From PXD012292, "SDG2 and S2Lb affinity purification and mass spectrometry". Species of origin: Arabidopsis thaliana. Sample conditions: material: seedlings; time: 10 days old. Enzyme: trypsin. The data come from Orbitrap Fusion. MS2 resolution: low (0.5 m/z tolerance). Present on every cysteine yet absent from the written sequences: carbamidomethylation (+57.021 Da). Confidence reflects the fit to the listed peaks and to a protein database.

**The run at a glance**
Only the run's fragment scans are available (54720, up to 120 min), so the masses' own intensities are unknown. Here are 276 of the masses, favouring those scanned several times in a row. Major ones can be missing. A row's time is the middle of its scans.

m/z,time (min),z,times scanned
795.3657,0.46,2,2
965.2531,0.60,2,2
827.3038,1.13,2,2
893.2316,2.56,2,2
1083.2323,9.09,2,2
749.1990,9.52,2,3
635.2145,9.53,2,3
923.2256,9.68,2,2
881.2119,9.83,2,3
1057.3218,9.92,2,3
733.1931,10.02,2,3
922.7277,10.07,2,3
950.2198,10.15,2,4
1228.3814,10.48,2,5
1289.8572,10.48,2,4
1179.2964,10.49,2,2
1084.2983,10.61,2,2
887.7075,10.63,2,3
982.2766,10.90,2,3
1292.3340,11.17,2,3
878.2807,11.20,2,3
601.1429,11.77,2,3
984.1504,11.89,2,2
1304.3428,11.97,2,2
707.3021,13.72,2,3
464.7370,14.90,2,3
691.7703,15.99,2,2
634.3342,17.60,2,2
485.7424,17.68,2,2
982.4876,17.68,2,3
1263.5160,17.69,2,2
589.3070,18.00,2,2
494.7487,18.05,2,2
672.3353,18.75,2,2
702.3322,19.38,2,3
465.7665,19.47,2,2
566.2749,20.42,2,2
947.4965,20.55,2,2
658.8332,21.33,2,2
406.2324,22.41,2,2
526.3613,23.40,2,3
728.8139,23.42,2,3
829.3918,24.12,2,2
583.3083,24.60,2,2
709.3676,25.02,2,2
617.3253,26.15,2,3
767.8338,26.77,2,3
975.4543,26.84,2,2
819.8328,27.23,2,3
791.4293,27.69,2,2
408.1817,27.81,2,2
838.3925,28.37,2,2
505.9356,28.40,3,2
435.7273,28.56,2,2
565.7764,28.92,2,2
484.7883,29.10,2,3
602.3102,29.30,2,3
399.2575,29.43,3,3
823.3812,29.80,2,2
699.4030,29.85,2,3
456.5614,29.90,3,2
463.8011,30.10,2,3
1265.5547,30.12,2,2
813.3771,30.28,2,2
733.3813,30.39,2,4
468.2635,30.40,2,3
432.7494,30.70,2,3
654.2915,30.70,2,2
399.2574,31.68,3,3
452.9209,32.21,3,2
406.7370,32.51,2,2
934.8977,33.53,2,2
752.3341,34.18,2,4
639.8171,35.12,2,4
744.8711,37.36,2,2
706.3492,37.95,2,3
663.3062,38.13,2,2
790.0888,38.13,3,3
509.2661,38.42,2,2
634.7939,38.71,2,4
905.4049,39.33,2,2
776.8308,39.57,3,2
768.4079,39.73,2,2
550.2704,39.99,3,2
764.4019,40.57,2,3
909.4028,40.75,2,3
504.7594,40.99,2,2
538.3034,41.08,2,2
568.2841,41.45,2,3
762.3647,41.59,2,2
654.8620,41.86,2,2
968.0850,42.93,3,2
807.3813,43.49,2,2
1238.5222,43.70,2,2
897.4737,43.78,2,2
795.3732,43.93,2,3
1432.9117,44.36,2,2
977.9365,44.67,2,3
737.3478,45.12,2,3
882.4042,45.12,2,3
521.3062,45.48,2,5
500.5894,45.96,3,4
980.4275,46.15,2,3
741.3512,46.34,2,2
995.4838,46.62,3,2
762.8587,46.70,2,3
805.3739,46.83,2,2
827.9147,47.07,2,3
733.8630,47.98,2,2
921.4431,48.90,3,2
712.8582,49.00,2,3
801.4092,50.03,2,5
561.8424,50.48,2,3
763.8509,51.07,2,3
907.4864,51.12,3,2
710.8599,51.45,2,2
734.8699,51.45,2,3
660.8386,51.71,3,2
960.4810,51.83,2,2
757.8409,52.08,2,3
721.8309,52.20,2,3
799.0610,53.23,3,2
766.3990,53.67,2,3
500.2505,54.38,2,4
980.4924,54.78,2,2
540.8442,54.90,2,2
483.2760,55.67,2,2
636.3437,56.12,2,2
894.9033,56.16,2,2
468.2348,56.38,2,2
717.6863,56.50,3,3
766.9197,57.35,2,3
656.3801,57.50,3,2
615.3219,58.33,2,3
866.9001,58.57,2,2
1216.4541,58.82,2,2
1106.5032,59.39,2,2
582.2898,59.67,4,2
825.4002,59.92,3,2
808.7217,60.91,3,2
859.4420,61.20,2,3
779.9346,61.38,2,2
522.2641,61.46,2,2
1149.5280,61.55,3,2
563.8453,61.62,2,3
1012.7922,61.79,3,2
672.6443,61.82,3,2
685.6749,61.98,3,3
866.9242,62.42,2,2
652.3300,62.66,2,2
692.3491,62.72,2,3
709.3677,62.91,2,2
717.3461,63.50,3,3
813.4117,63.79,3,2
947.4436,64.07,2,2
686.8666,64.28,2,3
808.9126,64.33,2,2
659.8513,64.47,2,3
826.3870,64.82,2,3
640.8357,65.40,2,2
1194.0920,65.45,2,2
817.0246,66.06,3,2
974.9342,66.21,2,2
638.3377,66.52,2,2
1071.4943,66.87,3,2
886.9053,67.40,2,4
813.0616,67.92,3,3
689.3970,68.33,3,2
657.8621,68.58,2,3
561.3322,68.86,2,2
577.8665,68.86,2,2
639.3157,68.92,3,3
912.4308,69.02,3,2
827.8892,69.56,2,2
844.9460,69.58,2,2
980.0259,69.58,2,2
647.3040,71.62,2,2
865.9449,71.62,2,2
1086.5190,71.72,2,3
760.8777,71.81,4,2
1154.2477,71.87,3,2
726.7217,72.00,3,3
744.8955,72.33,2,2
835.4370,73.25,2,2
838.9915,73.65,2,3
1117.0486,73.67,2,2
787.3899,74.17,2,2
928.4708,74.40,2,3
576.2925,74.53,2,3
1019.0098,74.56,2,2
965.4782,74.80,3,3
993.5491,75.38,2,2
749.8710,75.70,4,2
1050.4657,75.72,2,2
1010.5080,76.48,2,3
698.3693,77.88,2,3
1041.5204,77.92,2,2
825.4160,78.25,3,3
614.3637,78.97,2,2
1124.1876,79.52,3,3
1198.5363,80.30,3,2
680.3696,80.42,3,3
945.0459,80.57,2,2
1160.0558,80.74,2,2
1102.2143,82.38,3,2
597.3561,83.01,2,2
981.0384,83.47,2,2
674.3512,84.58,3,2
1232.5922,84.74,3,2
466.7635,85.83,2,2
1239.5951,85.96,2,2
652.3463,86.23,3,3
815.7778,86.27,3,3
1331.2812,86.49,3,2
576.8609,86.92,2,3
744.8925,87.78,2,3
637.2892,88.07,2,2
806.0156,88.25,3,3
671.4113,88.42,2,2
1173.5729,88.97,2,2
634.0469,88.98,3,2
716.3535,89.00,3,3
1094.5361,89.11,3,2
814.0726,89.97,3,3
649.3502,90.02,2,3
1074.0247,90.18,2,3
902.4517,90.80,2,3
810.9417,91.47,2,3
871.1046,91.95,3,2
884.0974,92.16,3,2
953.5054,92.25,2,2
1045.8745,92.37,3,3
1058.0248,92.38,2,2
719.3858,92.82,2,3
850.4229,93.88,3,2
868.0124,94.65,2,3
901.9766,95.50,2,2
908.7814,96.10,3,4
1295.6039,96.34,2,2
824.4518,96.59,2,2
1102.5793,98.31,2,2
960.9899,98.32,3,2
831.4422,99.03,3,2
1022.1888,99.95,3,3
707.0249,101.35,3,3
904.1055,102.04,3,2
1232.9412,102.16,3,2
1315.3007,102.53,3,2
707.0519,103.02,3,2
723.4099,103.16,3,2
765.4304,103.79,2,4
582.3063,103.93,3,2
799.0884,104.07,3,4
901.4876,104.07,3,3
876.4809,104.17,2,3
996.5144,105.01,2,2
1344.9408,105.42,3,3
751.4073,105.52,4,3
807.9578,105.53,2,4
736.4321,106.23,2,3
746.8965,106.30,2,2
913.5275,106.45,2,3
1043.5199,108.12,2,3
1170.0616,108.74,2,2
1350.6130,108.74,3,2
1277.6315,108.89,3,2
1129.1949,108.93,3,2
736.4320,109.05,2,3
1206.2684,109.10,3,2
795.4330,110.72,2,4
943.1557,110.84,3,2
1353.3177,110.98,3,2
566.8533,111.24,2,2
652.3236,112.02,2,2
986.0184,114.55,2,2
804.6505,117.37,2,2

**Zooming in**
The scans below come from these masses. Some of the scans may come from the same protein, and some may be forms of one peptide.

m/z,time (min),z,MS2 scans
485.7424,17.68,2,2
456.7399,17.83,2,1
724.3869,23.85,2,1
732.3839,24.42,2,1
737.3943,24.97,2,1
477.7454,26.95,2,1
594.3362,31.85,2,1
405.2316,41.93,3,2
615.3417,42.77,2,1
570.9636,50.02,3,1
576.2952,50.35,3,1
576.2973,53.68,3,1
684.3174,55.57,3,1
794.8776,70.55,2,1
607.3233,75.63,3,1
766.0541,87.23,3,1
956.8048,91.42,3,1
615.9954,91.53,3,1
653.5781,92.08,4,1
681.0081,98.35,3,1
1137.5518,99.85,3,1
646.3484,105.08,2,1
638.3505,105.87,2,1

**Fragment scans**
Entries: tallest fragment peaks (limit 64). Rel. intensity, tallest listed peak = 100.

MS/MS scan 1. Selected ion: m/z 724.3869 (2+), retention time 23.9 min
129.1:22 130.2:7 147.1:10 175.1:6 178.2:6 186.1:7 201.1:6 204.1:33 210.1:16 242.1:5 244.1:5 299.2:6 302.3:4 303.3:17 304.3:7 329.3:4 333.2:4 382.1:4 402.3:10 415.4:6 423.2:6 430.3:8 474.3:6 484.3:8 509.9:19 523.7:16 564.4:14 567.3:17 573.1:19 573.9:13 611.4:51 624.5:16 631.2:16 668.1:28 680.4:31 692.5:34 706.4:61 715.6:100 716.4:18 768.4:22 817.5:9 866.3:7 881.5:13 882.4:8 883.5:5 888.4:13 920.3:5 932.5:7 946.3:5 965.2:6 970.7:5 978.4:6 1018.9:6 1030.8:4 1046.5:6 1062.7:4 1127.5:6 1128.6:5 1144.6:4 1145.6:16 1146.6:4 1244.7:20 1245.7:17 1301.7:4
Annotation: 147.1 = y1, 204.1 = y2, 303.3 = y3, 402.3 = y4, 768.4 = y8, 881.5 = y9, 509.9 = y10²⁺, 624.5 = y13²⁺, 668.1 = y14²⁺, 201.1 = b2, 430.3 = b5, 567.3 = b6, 680.4 = b7, 817.5 = b8, 888.4 = b9, 1046.5 = b11, 523.7 = b11²⁺, 1145.6 = b12, 1244.7 = b13, 1301.7 = b14, 129.1 = y1-H2O, 186.1 = y2-H2O, 1127.5 = b12-H2O, 715.6 = p-H2O²⁺, 882.4 = y9+i, 1146.6 = b12+i, 1245.7 = b13+i
Proposed sequence: LSGGDHIHAGTVVGK
Estimated probability: 0.99
Protein: Ribulose bisphosphate carboxylase large chain (rbcL, O03042)

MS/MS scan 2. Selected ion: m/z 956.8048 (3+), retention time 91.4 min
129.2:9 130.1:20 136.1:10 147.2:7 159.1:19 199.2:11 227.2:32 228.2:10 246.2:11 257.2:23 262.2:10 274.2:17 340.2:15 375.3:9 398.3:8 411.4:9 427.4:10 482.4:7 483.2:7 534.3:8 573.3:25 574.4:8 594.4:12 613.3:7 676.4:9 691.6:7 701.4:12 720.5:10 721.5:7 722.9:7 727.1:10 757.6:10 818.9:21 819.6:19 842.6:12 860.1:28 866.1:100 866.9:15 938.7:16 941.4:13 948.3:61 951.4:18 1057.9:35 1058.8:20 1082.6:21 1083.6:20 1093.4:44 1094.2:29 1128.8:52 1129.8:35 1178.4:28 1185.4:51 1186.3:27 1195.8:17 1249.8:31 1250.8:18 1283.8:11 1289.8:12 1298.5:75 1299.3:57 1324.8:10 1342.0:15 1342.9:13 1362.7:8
Annotation: 147.2 = y1, 262.2 = y2, 375.3 = y3, 573.3 = y5, 720.5 = y6, 1082.6 = y9, 1195.8 = y10, 1324.8 = y11, 727.1 = y12²⁺, 1057.9 = y17²⁺, 1093.4 = y18²⁺, 1128.8 = y19²⁺, 1185.4 = y20²⁺, 1249.8 = y21²⁺, 1298.5 = y22²⁺, 866.1 = y22³⁺, 1342.0 = y23²⁺, 274.2 = b2, 613.3 = b5, 129.2 = y1-H2O, 130.1 = y1-NH3, 483.2 = b4-NH3, 246.2 = a2, 159.1 = W immonium, 574.4 = y5+i
Proposed sequence: WSPELAAACEVW[Oxidation]KEITFNFPTIDK
Estimated probability: 0.60
Lower-ranked matches: other (confidence 0.40)
Protein: Ribulose bisphosphate carboxylase large chain (rbcL, O03042), if the peptide is right

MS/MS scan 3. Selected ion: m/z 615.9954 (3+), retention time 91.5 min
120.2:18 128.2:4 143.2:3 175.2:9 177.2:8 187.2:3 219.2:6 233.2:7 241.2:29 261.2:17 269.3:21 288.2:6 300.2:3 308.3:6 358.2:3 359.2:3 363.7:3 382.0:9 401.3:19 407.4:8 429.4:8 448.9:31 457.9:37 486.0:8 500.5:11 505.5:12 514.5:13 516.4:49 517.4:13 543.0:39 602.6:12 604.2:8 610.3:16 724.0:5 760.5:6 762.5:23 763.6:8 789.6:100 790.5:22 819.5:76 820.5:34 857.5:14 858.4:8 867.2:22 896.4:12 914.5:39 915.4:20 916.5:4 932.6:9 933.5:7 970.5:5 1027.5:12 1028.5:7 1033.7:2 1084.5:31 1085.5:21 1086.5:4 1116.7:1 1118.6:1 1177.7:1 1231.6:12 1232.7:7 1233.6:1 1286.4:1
Annotation: 175.2 = y1, 288.2 = y2, 401.3 = y3, 516.4 = y4, 762.5 = y6, 382.0 = y6²⁺, 819.5 = y7, 932.6 = y8, 1033.7 = y9, 789.6 = y14²⁺, 269.3 = b2, 363.7 = b6²⁺, 407.4 = b7²⁺, 914.5 = b8, 457.9 = b8²⁺, 1027.5 = b9, 514.5 = b9²⁺, 1084.5 = b10, 543.0 = b10²⁺, 1231.6 = b11, 896.4 = b8-H2O, 448.9 = b8-H2O²⁺, 505.5 = b9-H2O²⁺, 241.2 = a2, 610.3 = p-H2O³⁺, 120.2 = F immonium, 763.6 = y6+i, 820.5 = y7+i, 915.4 = b8+i, 933.5 = y8+i, 1028.5 = b9+i, 1085.5 = b10+i, 1232.7 = b11+i
Proposed sequence: [Delta:H(2)C(2)]-LEGDRESTLGFVDLLR
Estimated probability: 0.75
Lower-ranked matches: other (confidence 0.25)
Protein: Ribulose bisphosphate carboxylase large chain (rbcL, O03042), if the peptide is right

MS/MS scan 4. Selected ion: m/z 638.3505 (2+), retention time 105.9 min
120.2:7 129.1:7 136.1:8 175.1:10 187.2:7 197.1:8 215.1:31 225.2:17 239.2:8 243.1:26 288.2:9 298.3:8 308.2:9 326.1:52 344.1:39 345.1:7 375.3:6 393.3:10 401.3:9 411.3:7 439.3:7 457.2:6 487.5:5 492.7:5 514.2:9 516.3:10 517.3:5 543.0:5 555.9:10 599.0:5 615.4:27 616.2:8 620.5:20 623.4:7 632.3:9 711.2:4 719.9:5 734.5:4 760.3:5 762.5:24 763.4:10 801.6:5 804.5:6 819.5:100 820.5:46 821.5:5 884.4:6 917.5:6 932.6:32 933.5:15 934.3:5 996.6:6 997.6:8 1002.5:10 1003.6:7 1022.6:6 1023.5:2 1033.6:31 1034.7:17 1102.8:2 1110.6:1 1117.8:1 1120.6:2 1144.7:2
Annotation: 175.1 = y1, 288.2 = y2, 401.3 = y3, 516.3 = y4, 615.4 = y5, 308.2 = y5²⁺, 762.5 = y6, 819.5 = y7, 932.6 = y8, 1033.6 = y9, 243.1 = b2, 344.1 = b3, 457.2 = b4, 514.2 = b5, 760.3 = b7, 801.6 = y7-H2O, 225.2 = b2-H2O, 326.1 = b3-H2O, 439.3 = b4-H2O, 215.1 = a2, 120.2 = F immonium, 616.2 = y5+i, 763.4 = y6+i, 820.5 = y7+i, 933.5 = y8+i, 1034.7 = y9+i
Proposed sequence: [Delta:H(2)C(2)]-ESTLGFVDLLR
Estimated probability: 0.90
Protein: Ribulose bisphosphate carboxylase large chain (rbcL, O03042)

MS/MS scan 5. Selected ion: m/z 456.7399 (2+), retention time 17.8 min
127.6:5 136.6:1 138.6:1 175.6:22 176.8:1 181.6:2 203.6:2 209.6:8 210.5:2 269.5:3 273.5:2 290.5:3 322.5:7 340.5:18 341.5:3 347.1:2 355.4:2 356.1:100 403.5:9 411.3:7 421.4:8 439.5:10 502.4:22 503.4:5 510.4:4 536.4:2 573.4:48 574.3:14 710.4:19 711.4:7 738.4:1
Annotation: 290.5 = y2, 403.5 = y3, 502.4 = y4, 573.4 = y5, 710.4 = y6, 356.1 = y6²⁺, 421.4 = y7²⁺, 340.5 = b3, 411.3 = b4, 510.4 = b5, 503.4 = y4+i, 574.3 = y5+i, 711.4 = y6+i
Proposed sequence: AMHAVIDR
Estimated probability: 0.99
Protein: Ribulose bisphosphate carboxylase large chain (rbcL, O03042)

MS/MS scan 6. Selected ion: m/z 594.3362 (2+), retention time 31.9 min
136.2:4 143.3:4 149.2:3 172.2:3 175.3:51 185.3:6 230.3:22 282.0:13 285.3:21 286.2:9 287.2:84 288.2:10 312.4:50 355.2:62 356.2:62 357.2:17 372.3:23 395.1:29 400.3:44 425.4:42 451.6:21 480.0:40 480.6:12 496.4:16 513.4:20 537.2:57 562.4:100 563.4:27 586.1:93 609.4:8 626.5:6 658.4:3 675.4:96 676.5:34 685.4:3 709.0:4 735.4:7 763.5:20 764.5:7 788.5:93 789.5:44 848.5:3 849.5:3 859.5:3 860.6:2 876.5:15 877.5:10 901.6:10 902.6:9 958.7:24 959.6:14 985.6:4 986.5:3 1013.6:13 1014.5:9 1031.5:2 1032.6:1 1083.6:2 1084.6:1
Annotation: 175.3 = y1, 312.4 = y2, 425.4 = y3, 562.4 = y4, 675.4 = y5, 788.5 = y6, 395.1 = y6²⁺, 901.6 = y7, 451.6 = y7²⁺, 958.7 = y8, 480.0 = y8²⁺, 537.2 = y9²⁺, 230.3 = b2, 287.2 = b3, 400.3 = b4, 513.4 = b5, 626.5 = b6, 763.5 = b7, 876.5 = b8, 1013.6 = b9, 658.4 = y5-NH3, 496.4 = b5-NH3, 609.4 = b6-NH3, 859.5 = b8-NH3, 372.3 = a4, 735.4 = a7, 848.5 = a8, 985.6 = a9, 563.4 = y4+i, 676.5 = y5+i, 764.5 = b7+i, 789.5 = y6+i, 860.6 = b8-NH3+i, 877.5 = b8+i, 959.6 = y8+i, 1014.5 = b9+i
Proposed sequence: DNGLLLHIHR
Estimated probability: 0.99
Protein: Ribulose bisphosphate carboxylase large chain (rbcL, O03042)

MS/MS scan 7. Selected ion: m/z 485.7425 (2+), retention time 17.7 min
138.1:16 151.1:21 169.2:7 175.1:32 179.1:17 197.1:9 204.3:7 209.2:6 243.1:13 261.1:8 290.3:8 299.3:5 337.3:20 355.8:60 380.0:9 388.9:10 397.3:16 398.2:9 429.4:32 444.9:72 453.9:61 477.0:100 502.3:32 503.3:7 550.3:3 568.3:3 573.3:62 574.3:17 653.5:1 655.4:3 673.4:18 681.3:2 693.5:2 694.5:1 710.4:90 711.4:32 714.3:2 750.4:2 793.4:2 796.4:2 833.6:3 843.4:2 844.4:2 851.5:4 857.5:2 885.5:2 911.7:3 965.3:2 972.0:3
Compared with scan 5, this peptide measures about 58.01 Da heavier. Recurring here: that scan's y2, y4, y5, y6 and y6²⁺. Moved by the same mass: that scan's b3 to 398.2, b5 to 568.3.
Annotation: 175.1 = y1, 290.3 = y2, 502.3 = y4, 573.3 = y5, 710.4 = y6, 355.8 = y6²⁺, 429.4 = y7²⁺, 261.1 = b2, 398.2 = b3, 568.3 = b5, 681.3 = b6, 796.4 = b7, 243.1 = b2-H2O, 550.3 = b5-H2O, 477.0 = p-H2O²⁺, 503.3 = y4+i, 574.3 = y5+i, 711.4 = y6+i
Proposed sequence: [Acetyl]-AM[Oxidation]HAVIDR
Estimated probability: 0.75
Lower-ranked matches: other (confidence 0.25)
Protein: Ribulose bisphosphate carboxylase large chain (rbcL, O03042), if the peptide is right

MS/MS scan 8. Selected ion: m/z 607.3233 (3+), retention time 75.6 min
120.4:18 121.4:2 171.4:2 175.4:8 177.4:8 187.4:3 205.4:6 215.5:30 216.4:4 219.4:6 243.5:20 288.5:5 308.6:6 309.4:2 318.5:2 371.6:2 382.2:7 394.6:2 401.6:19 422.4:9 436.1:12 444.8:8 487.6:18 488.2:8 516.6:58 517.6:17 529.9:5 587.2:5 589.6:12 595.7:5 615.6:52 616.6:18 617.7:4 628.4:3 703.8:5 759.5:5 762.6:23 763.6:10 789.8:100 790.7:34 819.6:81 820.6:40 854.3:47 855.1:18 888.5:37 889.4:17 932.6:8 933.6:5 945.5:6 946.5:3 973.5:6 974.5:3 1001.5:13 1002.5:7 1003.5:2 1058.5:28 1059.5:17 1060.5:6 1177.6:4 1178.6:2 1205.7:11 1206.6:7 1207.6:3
Relative to scan 4, this peptide measures about 544.26 Da heavier. The peaks in common include scan 4's y1, y2, y3, y4, y5, y6, y7 and y8. Moved by the same mass: that scan's b3 to 888.5 (b8 here), b4 to 1001.5 (b9 here), b5 to 1058.5 (b10 here).
Annotation: 175.4 = y1, 288.5 = y2, 401.6 = y3, 516.6 = y4, 615.6 = y5, 762.6 = y6, 819.6 = y7, 932.6 = y8, 703.8 = y12²⁺, 789.8 = y14²⁺, 854.3 = y15²⁺, 243.5 = b2, 394.6 = b7²⁺, 888.5 = b8, 444.8 = b8²⁺, 1001.5 = b9, 1058.5 = b10, 529.9 = b10²⁺, 1205.7 = b11, 436.1 = b8-H2O²⁺, 215.5 = a2, 759.5 = a7, 120.4 = F immonium, 616.6 = y5+i, 763.6 = y6+i, 820.6 = y7+i, 889.4 = b8+i, 933.6 = y8+i, 1002.5 = b9+i, 1059.5 = b10+i, 1206.6 = b11+i
Proposed sequence: LEGDRESTLGFVDLLR
Estimated probability: 0.99
Protein: Ribulose bisphosphate carboxylase large chain (rbcL, O03042)

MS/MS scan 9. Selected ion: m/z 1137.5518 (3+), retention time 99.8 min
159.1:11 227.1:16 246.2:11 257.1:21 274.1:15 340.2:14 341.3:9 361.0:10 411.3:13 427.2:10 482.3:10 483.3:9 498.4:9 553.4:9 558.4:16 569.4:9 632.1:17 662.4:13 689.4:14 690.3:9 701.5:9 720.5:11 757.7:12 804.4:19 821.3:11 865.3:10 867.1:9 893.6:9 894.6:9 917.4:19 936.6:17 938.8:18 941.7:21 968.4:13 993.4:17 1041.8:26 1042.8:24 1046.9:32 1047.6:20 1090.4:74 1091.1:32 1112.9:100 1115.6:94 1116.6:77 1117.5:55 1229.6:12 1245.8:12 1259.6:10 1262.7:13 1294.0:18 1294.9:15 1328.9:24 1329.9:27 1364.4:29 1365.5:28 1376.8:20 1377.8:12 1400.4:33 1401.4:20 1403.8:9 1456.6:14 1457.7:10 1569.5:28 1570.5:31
Annotation: none made
Proposed sequence: no confident match

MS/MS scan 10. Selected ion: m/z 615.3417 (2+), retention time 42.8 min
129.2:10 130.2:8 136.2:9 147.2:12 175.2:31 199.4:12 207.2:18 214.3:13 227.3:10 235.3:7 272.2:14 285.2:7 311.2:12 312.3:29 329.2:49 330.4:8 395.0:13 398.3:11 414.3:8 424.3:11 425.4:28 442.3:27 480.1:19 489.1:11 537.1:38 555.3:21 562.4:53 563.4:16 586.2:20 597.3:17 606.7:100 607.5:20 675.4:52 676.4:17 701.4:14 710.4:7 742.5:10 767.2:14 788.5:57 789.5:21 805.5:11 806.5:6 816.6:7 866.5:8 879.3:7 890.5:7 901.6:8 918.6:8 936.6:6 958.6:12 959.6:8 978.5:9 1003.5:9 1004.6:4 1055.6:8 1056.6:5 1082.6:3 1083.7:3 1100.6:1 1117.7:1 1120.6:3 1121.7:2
Relative to scan 6, this peptide measures about 42.01 Da heavier. Shared peaks include scan 6's y3, y4, y5, y6, y6²⁺, y8, y8²⁺ and y9²⁺. Shifted by that mass: scan 6's b2 to 272.2, b3 to 329.2, b4 to 442.3, b5 to 555.3, b7 to 805.5.
Annotation: 175.2 = y1, 312.3 = y2, 425.4 = y3, 562.4 = y4, 675.4 = y5, 788.5 = y6, 395.0 = y6²⁺, 958.6 = y8, 480.1 = y8²⁺, 537.1 = y9²⁺, 272.2 = b2, 329.2 = b3, 442.3 = b4, 555.3 = b5, 805.5 = b7, 918.6 = b8, 1055.6 = b9, 311.2 = b3-H2O, 424.3 = b4-H2O, 414.3 = a4, 606.7 = p-H2O²⁺, 563.4 = y4+i, 676.4 = y5+i, 789.5 = y6+i, 806.5 = b7+i, 959.6 = y8+i, 1056.6 = b9+i
Proposed sequence: [Acetyl]-DNGLLLHIHR
Estimated probability: 0.85
Lower-ranked matches: other (confidence 0.15)
Protein: Ribulose bisphosphate carboxylase large chain (rbcL, O03042)

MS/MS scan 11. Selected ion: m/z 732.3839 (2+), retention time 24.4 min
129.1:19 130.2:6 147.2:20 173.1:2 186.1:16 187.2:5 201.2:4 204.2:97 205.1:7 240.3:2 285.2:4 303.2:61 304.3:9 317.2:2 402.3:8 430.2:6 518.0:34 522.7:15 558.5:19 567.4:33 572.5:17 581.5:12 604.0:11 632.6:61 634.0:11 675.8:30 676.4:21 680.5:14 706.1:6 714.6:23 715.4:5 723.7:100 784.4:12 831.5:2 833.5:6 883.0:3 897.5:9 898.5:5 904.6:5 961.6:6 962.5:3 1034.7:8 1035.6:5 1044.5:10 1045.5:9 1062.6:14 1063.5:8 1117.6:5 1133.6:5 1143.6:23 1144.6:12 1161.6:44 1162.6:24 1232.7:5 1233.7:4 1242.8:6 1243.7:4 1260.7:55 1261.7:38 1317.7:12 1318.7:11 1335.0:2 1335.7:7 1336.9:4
Compared with scan 1, this peptide measures about 15.99 Da heavier. The peaks in common include that scan's b2, b5, b6, b7, y1, y2, y3 and y4. Shifted by that mass: scan 1's b8 to 833.5, b9 to 904.6, b11 to 1062.6, b12 to 1161.6, b13 to 1260.7.
Annotation: 147.2 = y1, 204.2 = y2, 303.2 = y3, 402.3 = y4, 784.4 = y8, 897.5 = y9, 1034.7 = y10, 518.0 = y10²⁺, 604.0 = y12²⁺, 632.6 = y13²⁺, 675.8 = y14²⁺, 201.2 = b2, 430.2 = b5, 567.4 = b6, 680.5 = b7, 833.5 = b8, 904.6 = b9, 961.6 = b10, 1062.6 = b11, 1161.6 = b12, 581.5 = b12²⁺, 1260.7 = b13, 1317.7 = b14, 129.1 = y1-H2O, 186.1 = y2-H2O, 285.2 = y3-H2O, 240.3 = b3-H2O, 1044.5 = b11-H2O, 1143.6 = b12-H2O, 572.5 = b12-H2O²⁺, 1242.8 = b13-H2O, 173.1 = a2, 1133.6 = a12, 1232.7 = a13, 723.7 = p-H2O²⁺, 898.5 = y9+i, 962.5 = b10+i, 1035.6 = y10+i, 1063.5 = b11+i, 1144.6 = b12-H2O+i, 1162.6 = b12+i, 1243.7 = b13-H2O+i, 1261.7 = b13+i, 1318.7 = b14+i
Proposed sequence: LSGGDHIH[Oxidation]AGTVVGK
Estimated probability: 0.90
Protein: Ribulose bisphosphate carboxylase large chain (rbcL, O03042)

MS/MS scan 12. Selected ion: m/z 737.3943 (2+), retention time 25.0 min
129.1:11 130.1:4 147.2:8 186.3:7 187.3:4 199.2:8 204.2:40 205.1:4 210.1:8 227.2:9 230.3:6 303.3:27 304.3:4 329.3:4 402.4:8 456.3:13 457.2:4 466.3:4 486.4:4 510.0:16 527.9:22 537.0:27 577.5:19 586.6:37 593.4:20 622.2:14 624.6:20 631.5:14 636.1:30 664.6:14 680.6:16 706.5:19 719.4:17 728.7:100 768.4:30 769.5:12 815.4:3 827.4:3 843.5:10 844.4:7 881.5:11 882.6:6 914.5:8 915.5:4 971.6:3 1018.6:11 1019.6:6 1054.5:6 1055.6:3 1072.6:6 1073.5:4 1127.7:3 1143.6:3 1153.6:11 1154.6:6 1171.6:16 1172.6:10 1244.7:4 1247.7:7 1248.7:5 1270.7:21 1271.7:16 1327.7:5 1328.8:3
Relative to scan 1, the neutral mass is about 26.01 Da heavier. The peaks in common include that scan's y1, y2, y3, y4, y8, y9, y10²⁺ and y13²⁺. Shifted by that mass: that scan's b2 to 227.2, b5 to 456.3, b6 to 593.4, b7 to 706.5, b8 to 843.5.
Annotation: 147.2 = y1, 204.2 = y2, 303.3 = y3, 402.4 = y4, 631.5 = y7, 768.4 = y8, 881.5 = y9, 1018.6 = y10, 510.0 = y10²⁺, 1247.7 = y13, 624.6 = y13²⁺, 227.2 = b2, 456.3 = b5, 593.4 = b6, 706.5 = b7, 843.5 = b8, 914.5 = b9, 971.6 = b10, 1072.6 = b11, 537.0 = b11²⁺, 1171.6 = b12, 586.6 = b12²⁺, 1270.7 = b13, 636.1 = b13²⁺, 1327.7 = b14, 664.6 = b14²⁺, 129.1 = y1-H2O, 186.3 = y2-H2O, 1054.5 = b11-H2O, 1153.6 = b12-H2O, 199.2 = a2, 815.4 = a8, 1143.6 = a12, 728.7 = p-H2O²⁺, 457.2 = b5+i, 769.5 = y8+i, 844.4 = b8+i, 882.6 = y9+i, 915.5 = b9+i, 1019.6 = y10+i, 1055.6 = b11-H2O+i, 1073.5 = b11+i, 1154.6 = b12-H2O+i, 1172.6 = b12+i, 1248.7 = y13+i, 1271.7 = b13+i, 1328.8 = b14+i
Proposed sequence: [Delta:H(2)C(2)]-LSGGDHIHAGTVVGK
Estimated probability: 0.75
Lower-ranked matches: other (confidence 0.25)
Protein: Ribulose bisphosphate carboxylase large chain (rbcL, O03042), if the peptide is right

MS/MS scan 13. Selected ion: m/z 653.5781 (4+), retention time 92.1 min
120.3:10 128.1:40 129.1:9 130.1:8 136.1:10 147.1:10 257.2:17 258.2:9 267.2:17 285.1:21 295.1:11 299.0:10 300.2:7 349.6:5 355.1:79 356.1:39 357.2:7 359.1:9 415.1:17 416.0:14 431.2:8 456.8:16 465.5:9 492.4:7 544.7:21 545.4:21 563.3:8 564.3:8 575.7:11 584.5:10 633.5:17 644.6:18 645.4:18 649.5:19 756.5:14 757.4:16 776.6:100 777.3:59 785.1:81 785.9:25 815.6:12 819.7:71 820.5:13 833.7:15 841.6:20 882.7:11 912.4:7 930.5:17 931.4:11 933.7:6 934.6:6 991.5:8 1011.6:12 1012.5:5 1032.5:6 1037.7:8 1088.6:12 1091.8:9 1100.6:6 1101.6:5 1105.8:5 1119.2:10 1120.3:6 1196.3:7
Annotation: 147.1 = y1, 575.7 = y9²⁺, 633.5 = y10²⁺, 756.5 = y12²⁺, 785.1 = y13²⁺, 841.6 = y14²⁺, 757.4 = y19³⁺, 776.6 = y20³⁺, 819.7 = y21³⁺, 285.1 = b2, 930.5 = b8, 1100.6 = b10, 1119.2 = b19²⁺, 267.2 = b2-H2O, 912.4 = b8-H2O, 128.1 = a1, 257.2 = a2, 136.1 = Y immonium, 931.4 = b8+i, 1101.6 = b10+i
Proposed sequence: [Acetyl]-LEGDRESTLGFVDLLRDDYVEK
Estimated probability: 0.85
Lower-ranked matches: other (confidence 0.15)
Protein: Ribulose bisphosphate carboxylase large chain (rbcL, O03042)

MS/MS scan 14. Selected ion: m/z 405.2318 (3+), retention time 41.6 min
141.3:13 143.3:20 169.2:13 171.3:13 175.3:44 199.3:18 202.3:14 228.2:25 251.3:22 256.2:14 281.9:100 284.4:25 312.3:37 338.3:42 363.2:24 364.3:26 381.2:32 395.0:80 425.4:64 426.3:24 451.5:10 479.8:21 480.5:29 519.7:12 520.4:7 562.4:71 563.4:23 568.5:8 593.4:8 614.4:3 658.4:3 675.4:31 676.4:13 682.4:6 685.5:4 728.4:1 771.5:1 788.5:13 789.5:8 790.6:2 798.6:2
Compared with scan 6, this peptide measures about 26.02 Da heavier. The peaks in common include scan 6's y2, y3, y4, y5, y6, y6²⁺, y7²⁺ and y8²⁺. Moved by the same mass: scan 6's b2 to 256.2.
Annotation: 175.3 = y1, 312.3 = y2, 425.4 = y3, 562.4 = y4, 281.9 = y4²⁺, 675.4 = y5, 338.3 = y5²⁺, 788.5 = y6, 395.0 = y6²⁺, 451.5 = y7²⁺, 479.8 = y8²⁺, 256.2 = b2, 520.4 = b9²⁺, 658.4 = y5-NH3, 228.2 = a2, 563.4 = y4+i, 676.4 = y5+i
Proposed sequence: [Delta:H(2)C(2)]-DNGLLLHIHR
Estimated probability: 0.85
Lower-ranked matches: other (confidence 0.15)
Protein: Ribulose bisphosphate carboxylase large chain (rbcL, O03042)

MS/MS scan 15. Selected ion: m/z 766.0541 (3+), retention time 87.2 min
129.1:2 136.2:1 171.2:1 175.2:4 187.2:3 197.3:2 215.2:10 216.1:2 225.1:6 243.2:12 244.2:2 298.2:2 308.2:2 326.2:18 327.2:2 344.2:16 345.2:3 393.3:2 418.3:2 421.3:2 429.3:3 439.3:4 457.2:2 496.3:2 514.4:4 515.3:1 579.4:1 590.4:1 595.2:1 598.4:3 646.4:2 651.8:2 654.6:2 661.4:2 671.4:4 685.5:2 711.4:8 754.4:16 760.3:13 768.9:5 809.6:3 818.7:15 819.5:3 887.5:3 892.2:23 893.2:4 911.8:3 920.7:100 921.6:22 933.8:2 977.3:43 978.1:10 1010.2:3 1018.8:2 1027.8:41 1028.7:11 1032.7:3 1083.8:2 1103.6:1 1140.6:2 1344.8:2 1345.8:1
Compared with scan 4, this peptide measures about 1020.45 Da heavier. Shared peaks include that scan's b2, b3, b4, b5 and y1. Shifted by that mass, divided by the ion's charge: scan 4's y5²⁺ to 818.7 (y13²⁺ here).
Annotation: 175.2 = y1, 598.4 = y9²⁺, 711.4 = y11²⁺, 768.9 = y12²⁺, 818.7 = y13²⁺, 892.2 = y14²⁺, 920.7 = y15²⁺, 977.3 = y16²⁺, 1027.8 = y17²⁺, 243.2 = b2, 344.2 = b3, 457.2 = b4, 514.4 = b5, 661.4 = b6, 225.1 = b2-H2O, 326.2 = b3-H2O, 439.3 = b4-H2O, 496.3 = b5-H2O, 215.2 = a2, 429.3 = a4, 515.3 = b5+i
Proposed sequence: [Delta:H(2)C(2)]-ESTLGFVDLLRDDYVEKDR
Estimated probability: 0.85
Lower-ranked matches: other (confidence 0.15)
Protein: Ribulose bisphosphate carboxylase large chain (rbcL, O03042)

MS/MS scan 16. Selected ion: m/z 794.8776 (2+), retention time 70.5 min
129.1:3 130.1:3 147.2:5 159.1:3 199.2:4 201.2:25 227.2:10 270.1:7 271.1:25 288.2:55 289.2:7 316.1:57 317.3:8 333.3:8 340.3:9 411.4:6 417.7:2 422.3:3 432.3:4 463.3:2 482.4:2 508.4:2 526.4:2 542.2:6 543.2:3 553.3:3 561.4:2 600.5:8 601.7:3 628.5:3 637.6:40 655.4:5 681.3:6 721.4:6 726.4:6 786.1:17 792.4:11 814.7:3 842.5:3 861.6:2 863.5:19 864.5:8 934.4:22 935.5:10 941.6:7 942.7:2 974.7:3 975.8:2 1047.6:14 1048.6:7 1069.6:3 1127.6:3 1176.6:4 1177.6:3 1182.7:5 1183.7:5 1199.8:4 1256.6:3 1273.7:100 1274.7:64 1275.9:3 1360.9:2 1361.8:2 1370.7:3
Annotation: 147.2 = y1, 333.3 = y2, 432.3 = y3, 561.4 = y4, 721.4 = y5, 792.4 = y6, 863.5 = y7, 934.4 = y8, 1047.6 = y9, 1176.6 = y10, 1273.7 = y11, 637.6 = y11²⁺, 316.1 = b2, 542.2 = b4, 655.4 = b5, 726.4 = b6, 129.1 = y1-H2O, 201.2 = a1, 288.2 = a2, 786.1 = p-H2O²⁺, 159.1 = W immonium, 543.2 = b4+i, 864.5 = y7+i, 935.5 = y8+i, 1048.6 = y9+i, 1177.6 = y10+i, 1274.7 = y11+i
Proposed sequence: [Acetyl]-WSPELAAACEVWK
Estimated probability: 0.90
Protein: Ribulose bisphosphate carboxylase large chain (rbcL, O03042)

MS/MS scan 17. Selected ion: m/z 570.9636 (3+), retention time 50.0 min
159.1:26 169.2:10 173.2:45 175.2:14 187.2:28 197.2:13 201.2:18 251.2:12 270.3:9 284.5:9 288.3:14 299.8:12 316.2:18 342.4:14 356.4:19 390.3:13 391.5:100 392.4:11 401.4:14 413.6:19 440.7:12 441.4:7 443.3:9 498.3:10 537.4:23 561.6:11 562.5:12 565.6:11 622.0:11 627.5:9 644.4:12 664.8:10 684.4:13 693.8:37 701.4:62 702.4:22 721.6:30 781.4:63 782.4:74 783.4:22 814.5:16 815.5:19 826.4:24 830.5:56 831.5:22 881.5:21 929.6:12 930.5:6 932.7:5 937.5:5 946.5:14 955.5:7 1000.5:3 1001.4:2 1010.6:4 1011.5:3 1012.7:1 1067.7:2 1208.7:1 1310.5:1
Annotation: 175.2 = y1, 288.3 = y2, 401.4 = y3, 201.2 = y3²⁺, 644.4 = y5, 701.4 = y6, 830.5 = y7, 929.6 = y8, 1000.5 = y9, 721.6 = y13²⁺, 299.8 = b5²⁺, 356.4 = b6²⁺, 782.4 = b7, 391.5 = b7²⁺, 881.5 = b8, 441.4 = b8²⁺, 1010.6 = b9, 1067.7 = b10, 1310.5 = b12, 627.5 = y5-NH3, 270.3 = y2-H2O or b2, 702.4 = y6+i, 783.4 = b7+i, 831.5 = y7+i, 930.5 = y8+i, 1001.4 = y9+i, 1011.5 = b9+i
Proposed sequence: [Delta:H(2)C(2)]-NEGRDLAVEGNEIIR
Estimated probability: 0.85
Lower-ranked matches: other (confidence 0.15)
Protein: Ribulose bisphosphate carboxylase large chain (rbcL, O03042)

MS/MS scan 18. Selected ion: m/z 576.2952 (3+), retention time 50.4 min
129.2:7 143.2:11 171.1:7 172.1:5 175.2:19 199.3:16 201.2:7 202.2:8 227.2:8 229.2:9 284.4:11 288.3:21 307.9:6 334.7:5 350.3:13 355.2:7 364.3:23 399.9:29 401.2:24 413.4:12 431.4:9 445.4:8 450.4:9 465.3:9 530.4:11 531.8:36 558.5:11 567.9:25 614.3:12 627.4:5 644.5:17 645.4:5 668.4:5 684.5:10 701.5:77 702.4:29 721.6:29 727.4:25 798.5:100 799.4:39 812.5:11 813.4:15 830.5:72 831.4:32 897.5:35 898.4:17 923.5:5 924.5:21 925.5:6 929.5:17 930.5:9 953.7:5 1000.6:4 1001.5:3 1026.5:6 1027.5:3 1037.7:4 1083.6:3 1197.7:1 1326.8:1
Compared with scan 17, this peptide measures about 15.99 Da heavier. The peaks in common include that scan's y3, y3²⁺, y5, y6, y7, y8, y9 and y13²⁺. Moved by the same mass, divided by the ion's charge: that scan's b5²⁺ to 307.9, b6²⁺ to 364.3, b7 to 798.5, b7²⁺ to 399.9, b8 to 897.5.
Annotation: 175.2 = y1, 288.3 = y2, 401.2 = y3, 201.2 = y3²⁺, 530.4 = y4, 644.5 = y5, 701.5 = y6, 830.5 = y7, 929.5 = y8, 465.3 = y8²⁺, 1000.6 = y9, 721.6 = y13²⁺, 614.3 = b5, 307.9 = b5²⁺, 727.4 = b6, 364.3 = b6²⁺, 798.5 = b7, 399.9 = b7²⁺, 897.5 = b8, 1026.5 = b9, 1083.6 = b10, 1197.7 = b11, 1326.8 = b12, 627.4 = y5-NH3, 812.5 = y7-H2O, 813.4 = y7-NH3, 129.2 = a1, 645.4 = y5+i, 702.4 = y6+i, 799.4 = b7+i, 831.4 = y7+i, 898.4 = b8+i, 930.5 = y8+i, 1001.5 = y9+i, 1027.5 = b9+i
Proposed sequence: [Acetyl]-NEGRDLAVEGNEIIR
Estimated probability: 0.75
Lower-ranked matches: other (confidence 0.25)
Protein: Ribulose bisphosphate carboxylase large chain (rbcL, O03042), if the peptide is right

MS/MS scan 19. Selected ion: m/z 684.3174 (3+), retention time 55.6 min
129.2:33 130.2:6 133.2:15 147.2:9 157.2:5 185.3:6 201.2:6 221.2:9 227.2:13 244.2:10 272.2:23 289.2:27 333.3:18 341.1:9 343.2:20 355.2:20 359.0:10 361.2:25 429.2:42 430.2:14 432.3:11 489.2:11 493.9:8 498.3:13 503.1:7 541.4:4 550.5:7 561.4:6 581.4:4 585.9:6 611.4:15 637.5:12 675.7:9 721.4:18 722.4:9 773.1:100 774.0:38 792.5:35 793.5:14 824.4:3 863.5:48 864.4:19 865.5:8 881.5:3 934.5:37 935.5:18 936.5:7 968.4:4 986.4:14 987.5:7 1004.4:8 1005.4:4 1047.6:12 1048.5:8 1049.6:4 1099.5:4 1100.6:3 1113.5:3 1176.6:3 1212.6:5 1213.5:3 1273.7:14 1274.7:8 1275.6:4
Relative to scan 16, this peptide measures about 462.19 Da heavier. Shared peaks include that scan's y5, y6, y7, y8, y9, y10, y11 and y11²⁺. Shifted by that mass: scan 16's b4 to 1004.4 (b8 here).
Annotation: 147.2 = y1, 333.3 = y2, 432.3 = y3, 561.4 = y4, 721.4 = y5, 792.5 = y6, 863.5 = y7, 934.5 = y8, 1047.6 = y9, 1176.6 = y10, 1273.7 = y11, 637.5 = y11²⁺, 201.2 = b2, 361.2 = b3, 489.2 = b4, 1004.4 = b8, 129.2 = y1-H2O, 773.1 = y13-H2O²⁺, 343.2 = b3-H2O, 986.4 = b8-H2O, 493.9 = b8-H2O²⁺, 1099.5 = b9-H2O, 585.9 = b10-H2O²⁺, 722.4 = y5+i, 793.5 = y6+i, 864.4 = y7+i, 935.5 = y8+i, 1005.4 = b8+i, 1048.5 = y9+i, 1274.7 = y11+i
Proposed sequence: EACKW[Oxidation]SPELAAACEVWK
Estimated probability: 0.65
Lower-ranked matches: other (confidence 0.35)
Protein: Ribulose bisphosphate carboxylase large chain (rbcL, O03042), if the peptide is right

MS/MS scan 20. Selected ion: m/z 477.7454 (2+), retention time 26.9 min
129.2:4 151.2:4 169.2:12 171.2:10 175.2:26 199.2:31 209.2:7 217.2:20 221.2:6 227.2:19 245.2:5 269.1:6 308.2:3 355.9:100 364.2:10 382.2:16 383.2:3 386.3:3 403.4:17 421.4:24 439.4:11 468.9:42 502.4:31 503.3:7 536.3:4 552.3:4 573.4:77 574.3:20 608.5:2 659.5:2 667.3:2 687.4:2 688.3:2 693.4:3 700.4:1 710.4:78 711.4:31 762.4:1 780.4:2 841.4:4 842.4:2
Relative to scan 5, this peptide measures about 42.01 Da heavier. Recurring here: scan 5's y3, y4, y5, y6, y6²⁺ and y7²⁺. Moved by the same mass: that scan's b3 to 382.2, b5 to 552.3.
Annotation: 175.2 = y1, 403.4 = y3, 502.4 = y4, 573.4 = y5, 710.4 = y6, 355.9 = y6²⁺, 841.4 = y7, 421.4 = y7²⁺, 245.2 = b2, 382.2 = b3, 552.3 = b5, 780.4 = b7, 386.3 = y3-NH3, 693.4 = y6-NH3, 227.2 = b2-H2O, 364.2 = b3-H2O, 762.4 = b7-H2O, 217.2 = a2, 468.9 = p-H2O²⁺, 383.2 = b3+i, 503.3 = y4+i, 574.3 = y5+i, 711.4 = y6+i, 842.4 = y7+i
Proposed sequence: [Acetyl]-AMHAVIDR
Estimated probability: 0.85
Lower-ranked matches: other (confidence 0.15)
Protein: Ribulose bisphosphate carboxylase large chain (rbcL, O03042)

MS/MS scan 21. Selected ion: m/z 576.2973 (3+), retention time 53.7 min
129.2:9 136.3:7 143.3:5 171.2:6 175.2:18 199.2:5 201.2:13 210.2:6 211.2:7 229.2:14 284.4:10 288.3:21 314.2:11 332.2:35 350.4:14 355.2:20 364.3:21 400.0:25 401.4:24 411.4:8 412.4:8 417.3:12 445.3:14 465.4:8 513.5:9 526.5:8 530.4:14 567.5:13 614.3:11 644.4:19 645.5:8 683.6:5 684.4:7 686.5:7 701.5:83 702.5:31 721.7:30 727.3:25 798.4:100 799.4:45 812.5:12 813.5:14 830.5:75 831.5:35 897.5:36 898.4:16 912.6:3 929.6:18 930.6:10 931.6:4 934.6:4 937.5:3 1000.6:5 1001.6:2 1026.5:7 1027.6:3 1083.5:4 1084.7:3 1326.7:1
Compared with scan 17, the neutral mass is about 16.00 Da heavier. Shared peaks include scan 17's y3, y3²⁺, y5, y6, y7, y8, y9 and y13²⁺. Shifted by that mass, divided by the ion's charge: that scan's b6²⁺ to 364.3, b7 to 798.4, b7²⁺ to 400.0, b8 to 897.5, b9 to 1026.5.
Annotation: 175.2 = y1, 288.3 = y2, 401.4 = y3, 201.2 = y3²⁺, 530.4 = y4, 644.4 = y5, 701.5 = y6, 830.5 = y7, 929.6 = y8, 465.4 = y8²⁺, 1000.6 = y9, 721.7 = y13²⁺, 614.3 = b5, 727.3 = b6, 364.3 = b6²⁺, 798.4 = b7, 400.0 = b7²⁺, 897.5 = b8, 1026.5 = b9, 1083.5 = b10, 1326.7 = b12, 683.6 = y6-H2O, 812.5 = y7-H2O, 813.5 = y7-NH3, 912.6 = y8-NH3, 645.5 = y5+i, 702.5 = y6+i, 799.4 = b7+i, 831.5 = y7+i, 898.4 = b8+i, 930.6 = y8+i, 1001.6 = y9+i, 1027.6 = b9+i, 1084.7 = b10+i
Proposed sequence: [Acetyl]-NEGRDLAVEGNEIIR
Estimated probability: 0.80
Lower-ranked matches: other (confidence 0.20)
Protein: Ribulose bisphosphate carboxylase large chain (rbcL, O03042), if the peptide is right

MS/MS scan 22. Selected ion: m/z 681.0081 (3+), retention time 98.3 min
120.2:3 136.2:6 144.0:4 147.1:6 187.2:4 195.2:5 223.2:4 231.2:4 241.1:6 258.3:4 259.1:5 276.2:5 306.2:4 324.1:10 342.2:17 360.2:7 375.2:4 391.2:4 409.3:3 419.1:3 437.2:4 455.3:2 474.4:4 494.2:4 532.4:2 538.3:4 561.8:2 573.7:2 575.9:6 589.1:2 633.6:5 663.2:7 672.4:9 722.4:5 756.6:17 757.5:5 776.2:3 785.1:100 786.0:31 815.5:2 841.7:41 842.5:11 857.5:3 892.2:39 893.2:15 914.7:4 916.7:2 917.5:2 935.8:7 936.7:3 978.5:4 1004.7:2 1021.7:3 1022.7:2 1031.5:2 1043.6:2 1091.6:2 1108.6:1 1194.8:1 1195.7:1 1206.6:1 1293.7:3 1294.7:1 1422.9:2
Against scan 13, the neutral mass is about 570.28 Da lighter. The peaks in common include scan 13's y1, y9²⁺, y10²⁺, y12²⁺, y13²⁺ and y14²⁺. Moved by the same mass: that scan's b8 to 360.2 (b3 here).
Annotation: 147.1 = y1, 276.2 = y2, 375.2 = y3, 538.3 = y4, 575.9 = y9²⁺, 633.6 = y10²⁺, 756.6 = y12²⁺, 785.1 = y13²⁺, 841.7 = y14²⁺, 892.2 = y15²⁺, 935.8 = y16²⁺, 360.2 = b3, 258.3 = y2-H2O, 241.1 = b2-H2O, 342.2 = b3-H2O, 455.3 = b4-H2O, 437.2 = b8-H2O²⁺, 144.0 = a1, 231.2 = a2, 120.2 = F immonium, 136.2 = Y immonium
Proposed sequence: [Acetyl]-ESTLGFVDLLRDDYVEK
Estimated probability: 0.85
Lower-ranked matches: other (confidence 0.15)
Protein: Ribulose bisphosphate carboxylase large chain (rbcL, O03042)

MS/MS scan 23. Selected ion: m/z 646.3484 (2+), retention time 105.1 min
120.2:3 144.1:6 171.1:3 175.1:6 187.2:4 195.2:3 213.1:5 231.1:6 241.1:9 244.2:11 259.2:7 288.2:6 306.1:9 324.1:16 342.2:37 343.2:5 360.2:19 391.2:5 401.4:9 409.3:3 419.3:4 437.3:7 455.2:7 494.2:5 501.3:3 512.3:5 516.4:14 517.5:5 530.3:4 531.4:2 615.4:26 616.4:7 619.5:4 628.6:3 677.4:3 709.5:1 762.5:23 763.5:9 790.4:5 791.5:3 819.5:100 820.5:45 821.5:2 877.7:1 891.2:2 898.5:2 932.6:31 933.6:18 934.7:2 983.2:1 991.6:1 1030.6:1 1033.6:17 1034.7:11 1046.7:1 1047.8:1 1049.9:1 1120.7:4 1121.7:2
Against scan 4, the neutral mass is about 16.00 Da heavier. Shared peaks include scan 4's y2, y3, y4, y5, y6, y7, y8 and y9. Shifted by that mass: that scan's b2 to 259.2, b3 to 360.2, b5 to 530.3.
Annotation: 175.1 = y1, 288.2 = y2, 401.4 = y3, 516.4 = y4, 615.4 = y5, 762.5 = y6, 819.5 = y7, 932.6 = y8, 1033.6 = y9, 1120.7 = y10, 259.2 = b2, 360.2 = b3, 530.3 = b5, 677.4 = b6, 241.1 = b2-H2O, 342.2 = b3-H2O, 455.2 = b4-H2O, 512.3 = b5-H2O, 144.1 = a1, 231.1 = a2, 120.2 = F immonium, 531.4 = b5+i, 616.4 = y5+i, 763.5 = y6+i, 820.5 = y7+i, 933.6 = y8+i, 1034.7 = y9+i, 1121.7 = y10+i
Proposed sequence: [Acetyl]-ESTLGFVDLLR
Estimated probability: 0.80
Lower-ranked matches: other (confidence 0.20)
Protein: Ribulose bisphosphate carboxylase large chain (rbcL, O03042), if the peptide is right

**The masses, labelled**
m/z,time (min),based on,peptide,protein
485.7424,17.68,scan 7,[Acetyl]-AM[Oxidation]HAVIDR (uncertain),"rbcL, if the peptide is right"
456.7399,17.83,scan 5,AMHAVIDR,rbcL
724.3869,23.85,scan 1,LSGGDHIHAGTVVGK,rbcL
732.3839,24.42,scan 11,LSGGDHIH[Oxidation]AGTVVGK,rbcL
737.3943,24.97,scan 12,[Delta:H(2)C(2)]-LSGGDHIHAGTVVGK (uncertain),"rbcL, if the peptide is right"
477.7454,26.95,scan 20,[Acetyl]-AMHAVIDR,rbcL
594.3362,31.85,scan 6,DNGLLLHIHR,rbcL
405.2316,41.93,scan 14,[Delta:H(2)C(2)]-DNGLLLHIHR,rbcL
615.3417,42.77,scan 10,[Acetyl]-DNGLLLHIHR,rbcL
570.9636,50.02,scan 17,[Delta:H(2)C(2)]-NEGRDLAVEGNEIIR,rbcL
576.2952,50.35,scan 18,[Acetyl]-NEGRDLAVEGNEIIR (uncertain),"rbcL, if the peptide is right"
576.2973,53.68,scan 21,[Acetyl]-NEGRDLAVEGNEIIR (uncertain),"rbcL, if the peptide is right"
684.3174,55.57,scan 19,EACKW[Oxidation]SPELAAACEVWK (uncertain),"rbcL, if the peptide is right"
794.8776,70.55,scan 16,[Acetyl]-WSPELAAACEVWK,rbcL
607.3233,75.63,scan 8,LEGDRESTLGFVDLLR,rbcL
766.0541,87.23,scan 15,[Delta:H(2)C(2)]-ESTLGFVDLLRDDYVEKDR,rbcL
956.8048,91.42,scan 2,WSPELAAACEVW[Oxidation]KEITFNFPTIDK (uncertain),"rbcL, if the peptide is right"
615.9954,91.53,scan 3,[Delta:H(2)C(2)]-LEGDRESTLGFVDLLR (uncertain),"rbcL, if the peptide is right"
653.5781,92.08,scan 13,[Acetyl]-LEGDRESTLGFVDLLRDDYVEK,rbcL
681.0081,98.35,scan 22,[Acetyl]-ESTLGFVDLLRDDYVEK,rbcL
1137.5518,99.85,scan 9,no label,-
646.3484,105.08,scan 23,[Acetyl]-ESTLGFVDLLR (uncertain),"rbcL, if the peptide is right"
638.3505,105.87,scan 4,[Delta:H(2)C(2)]-ESTLGFVDLLR,rbcL

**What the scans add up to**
- Scans 1, 4, 5, 6, 8, 10, 11, 13, 14, 15, 16, 17, 20 and 22: 10 peptides of Ribulose bisphosphate carboxylase large chain (rbcL, O03042). These scans cover residues 286-303, 320-358, 432-446 and 451-463 of its 479 residues. Scans 2, 3, 7, 12, 18, 19, 21 and 23 may belong here too.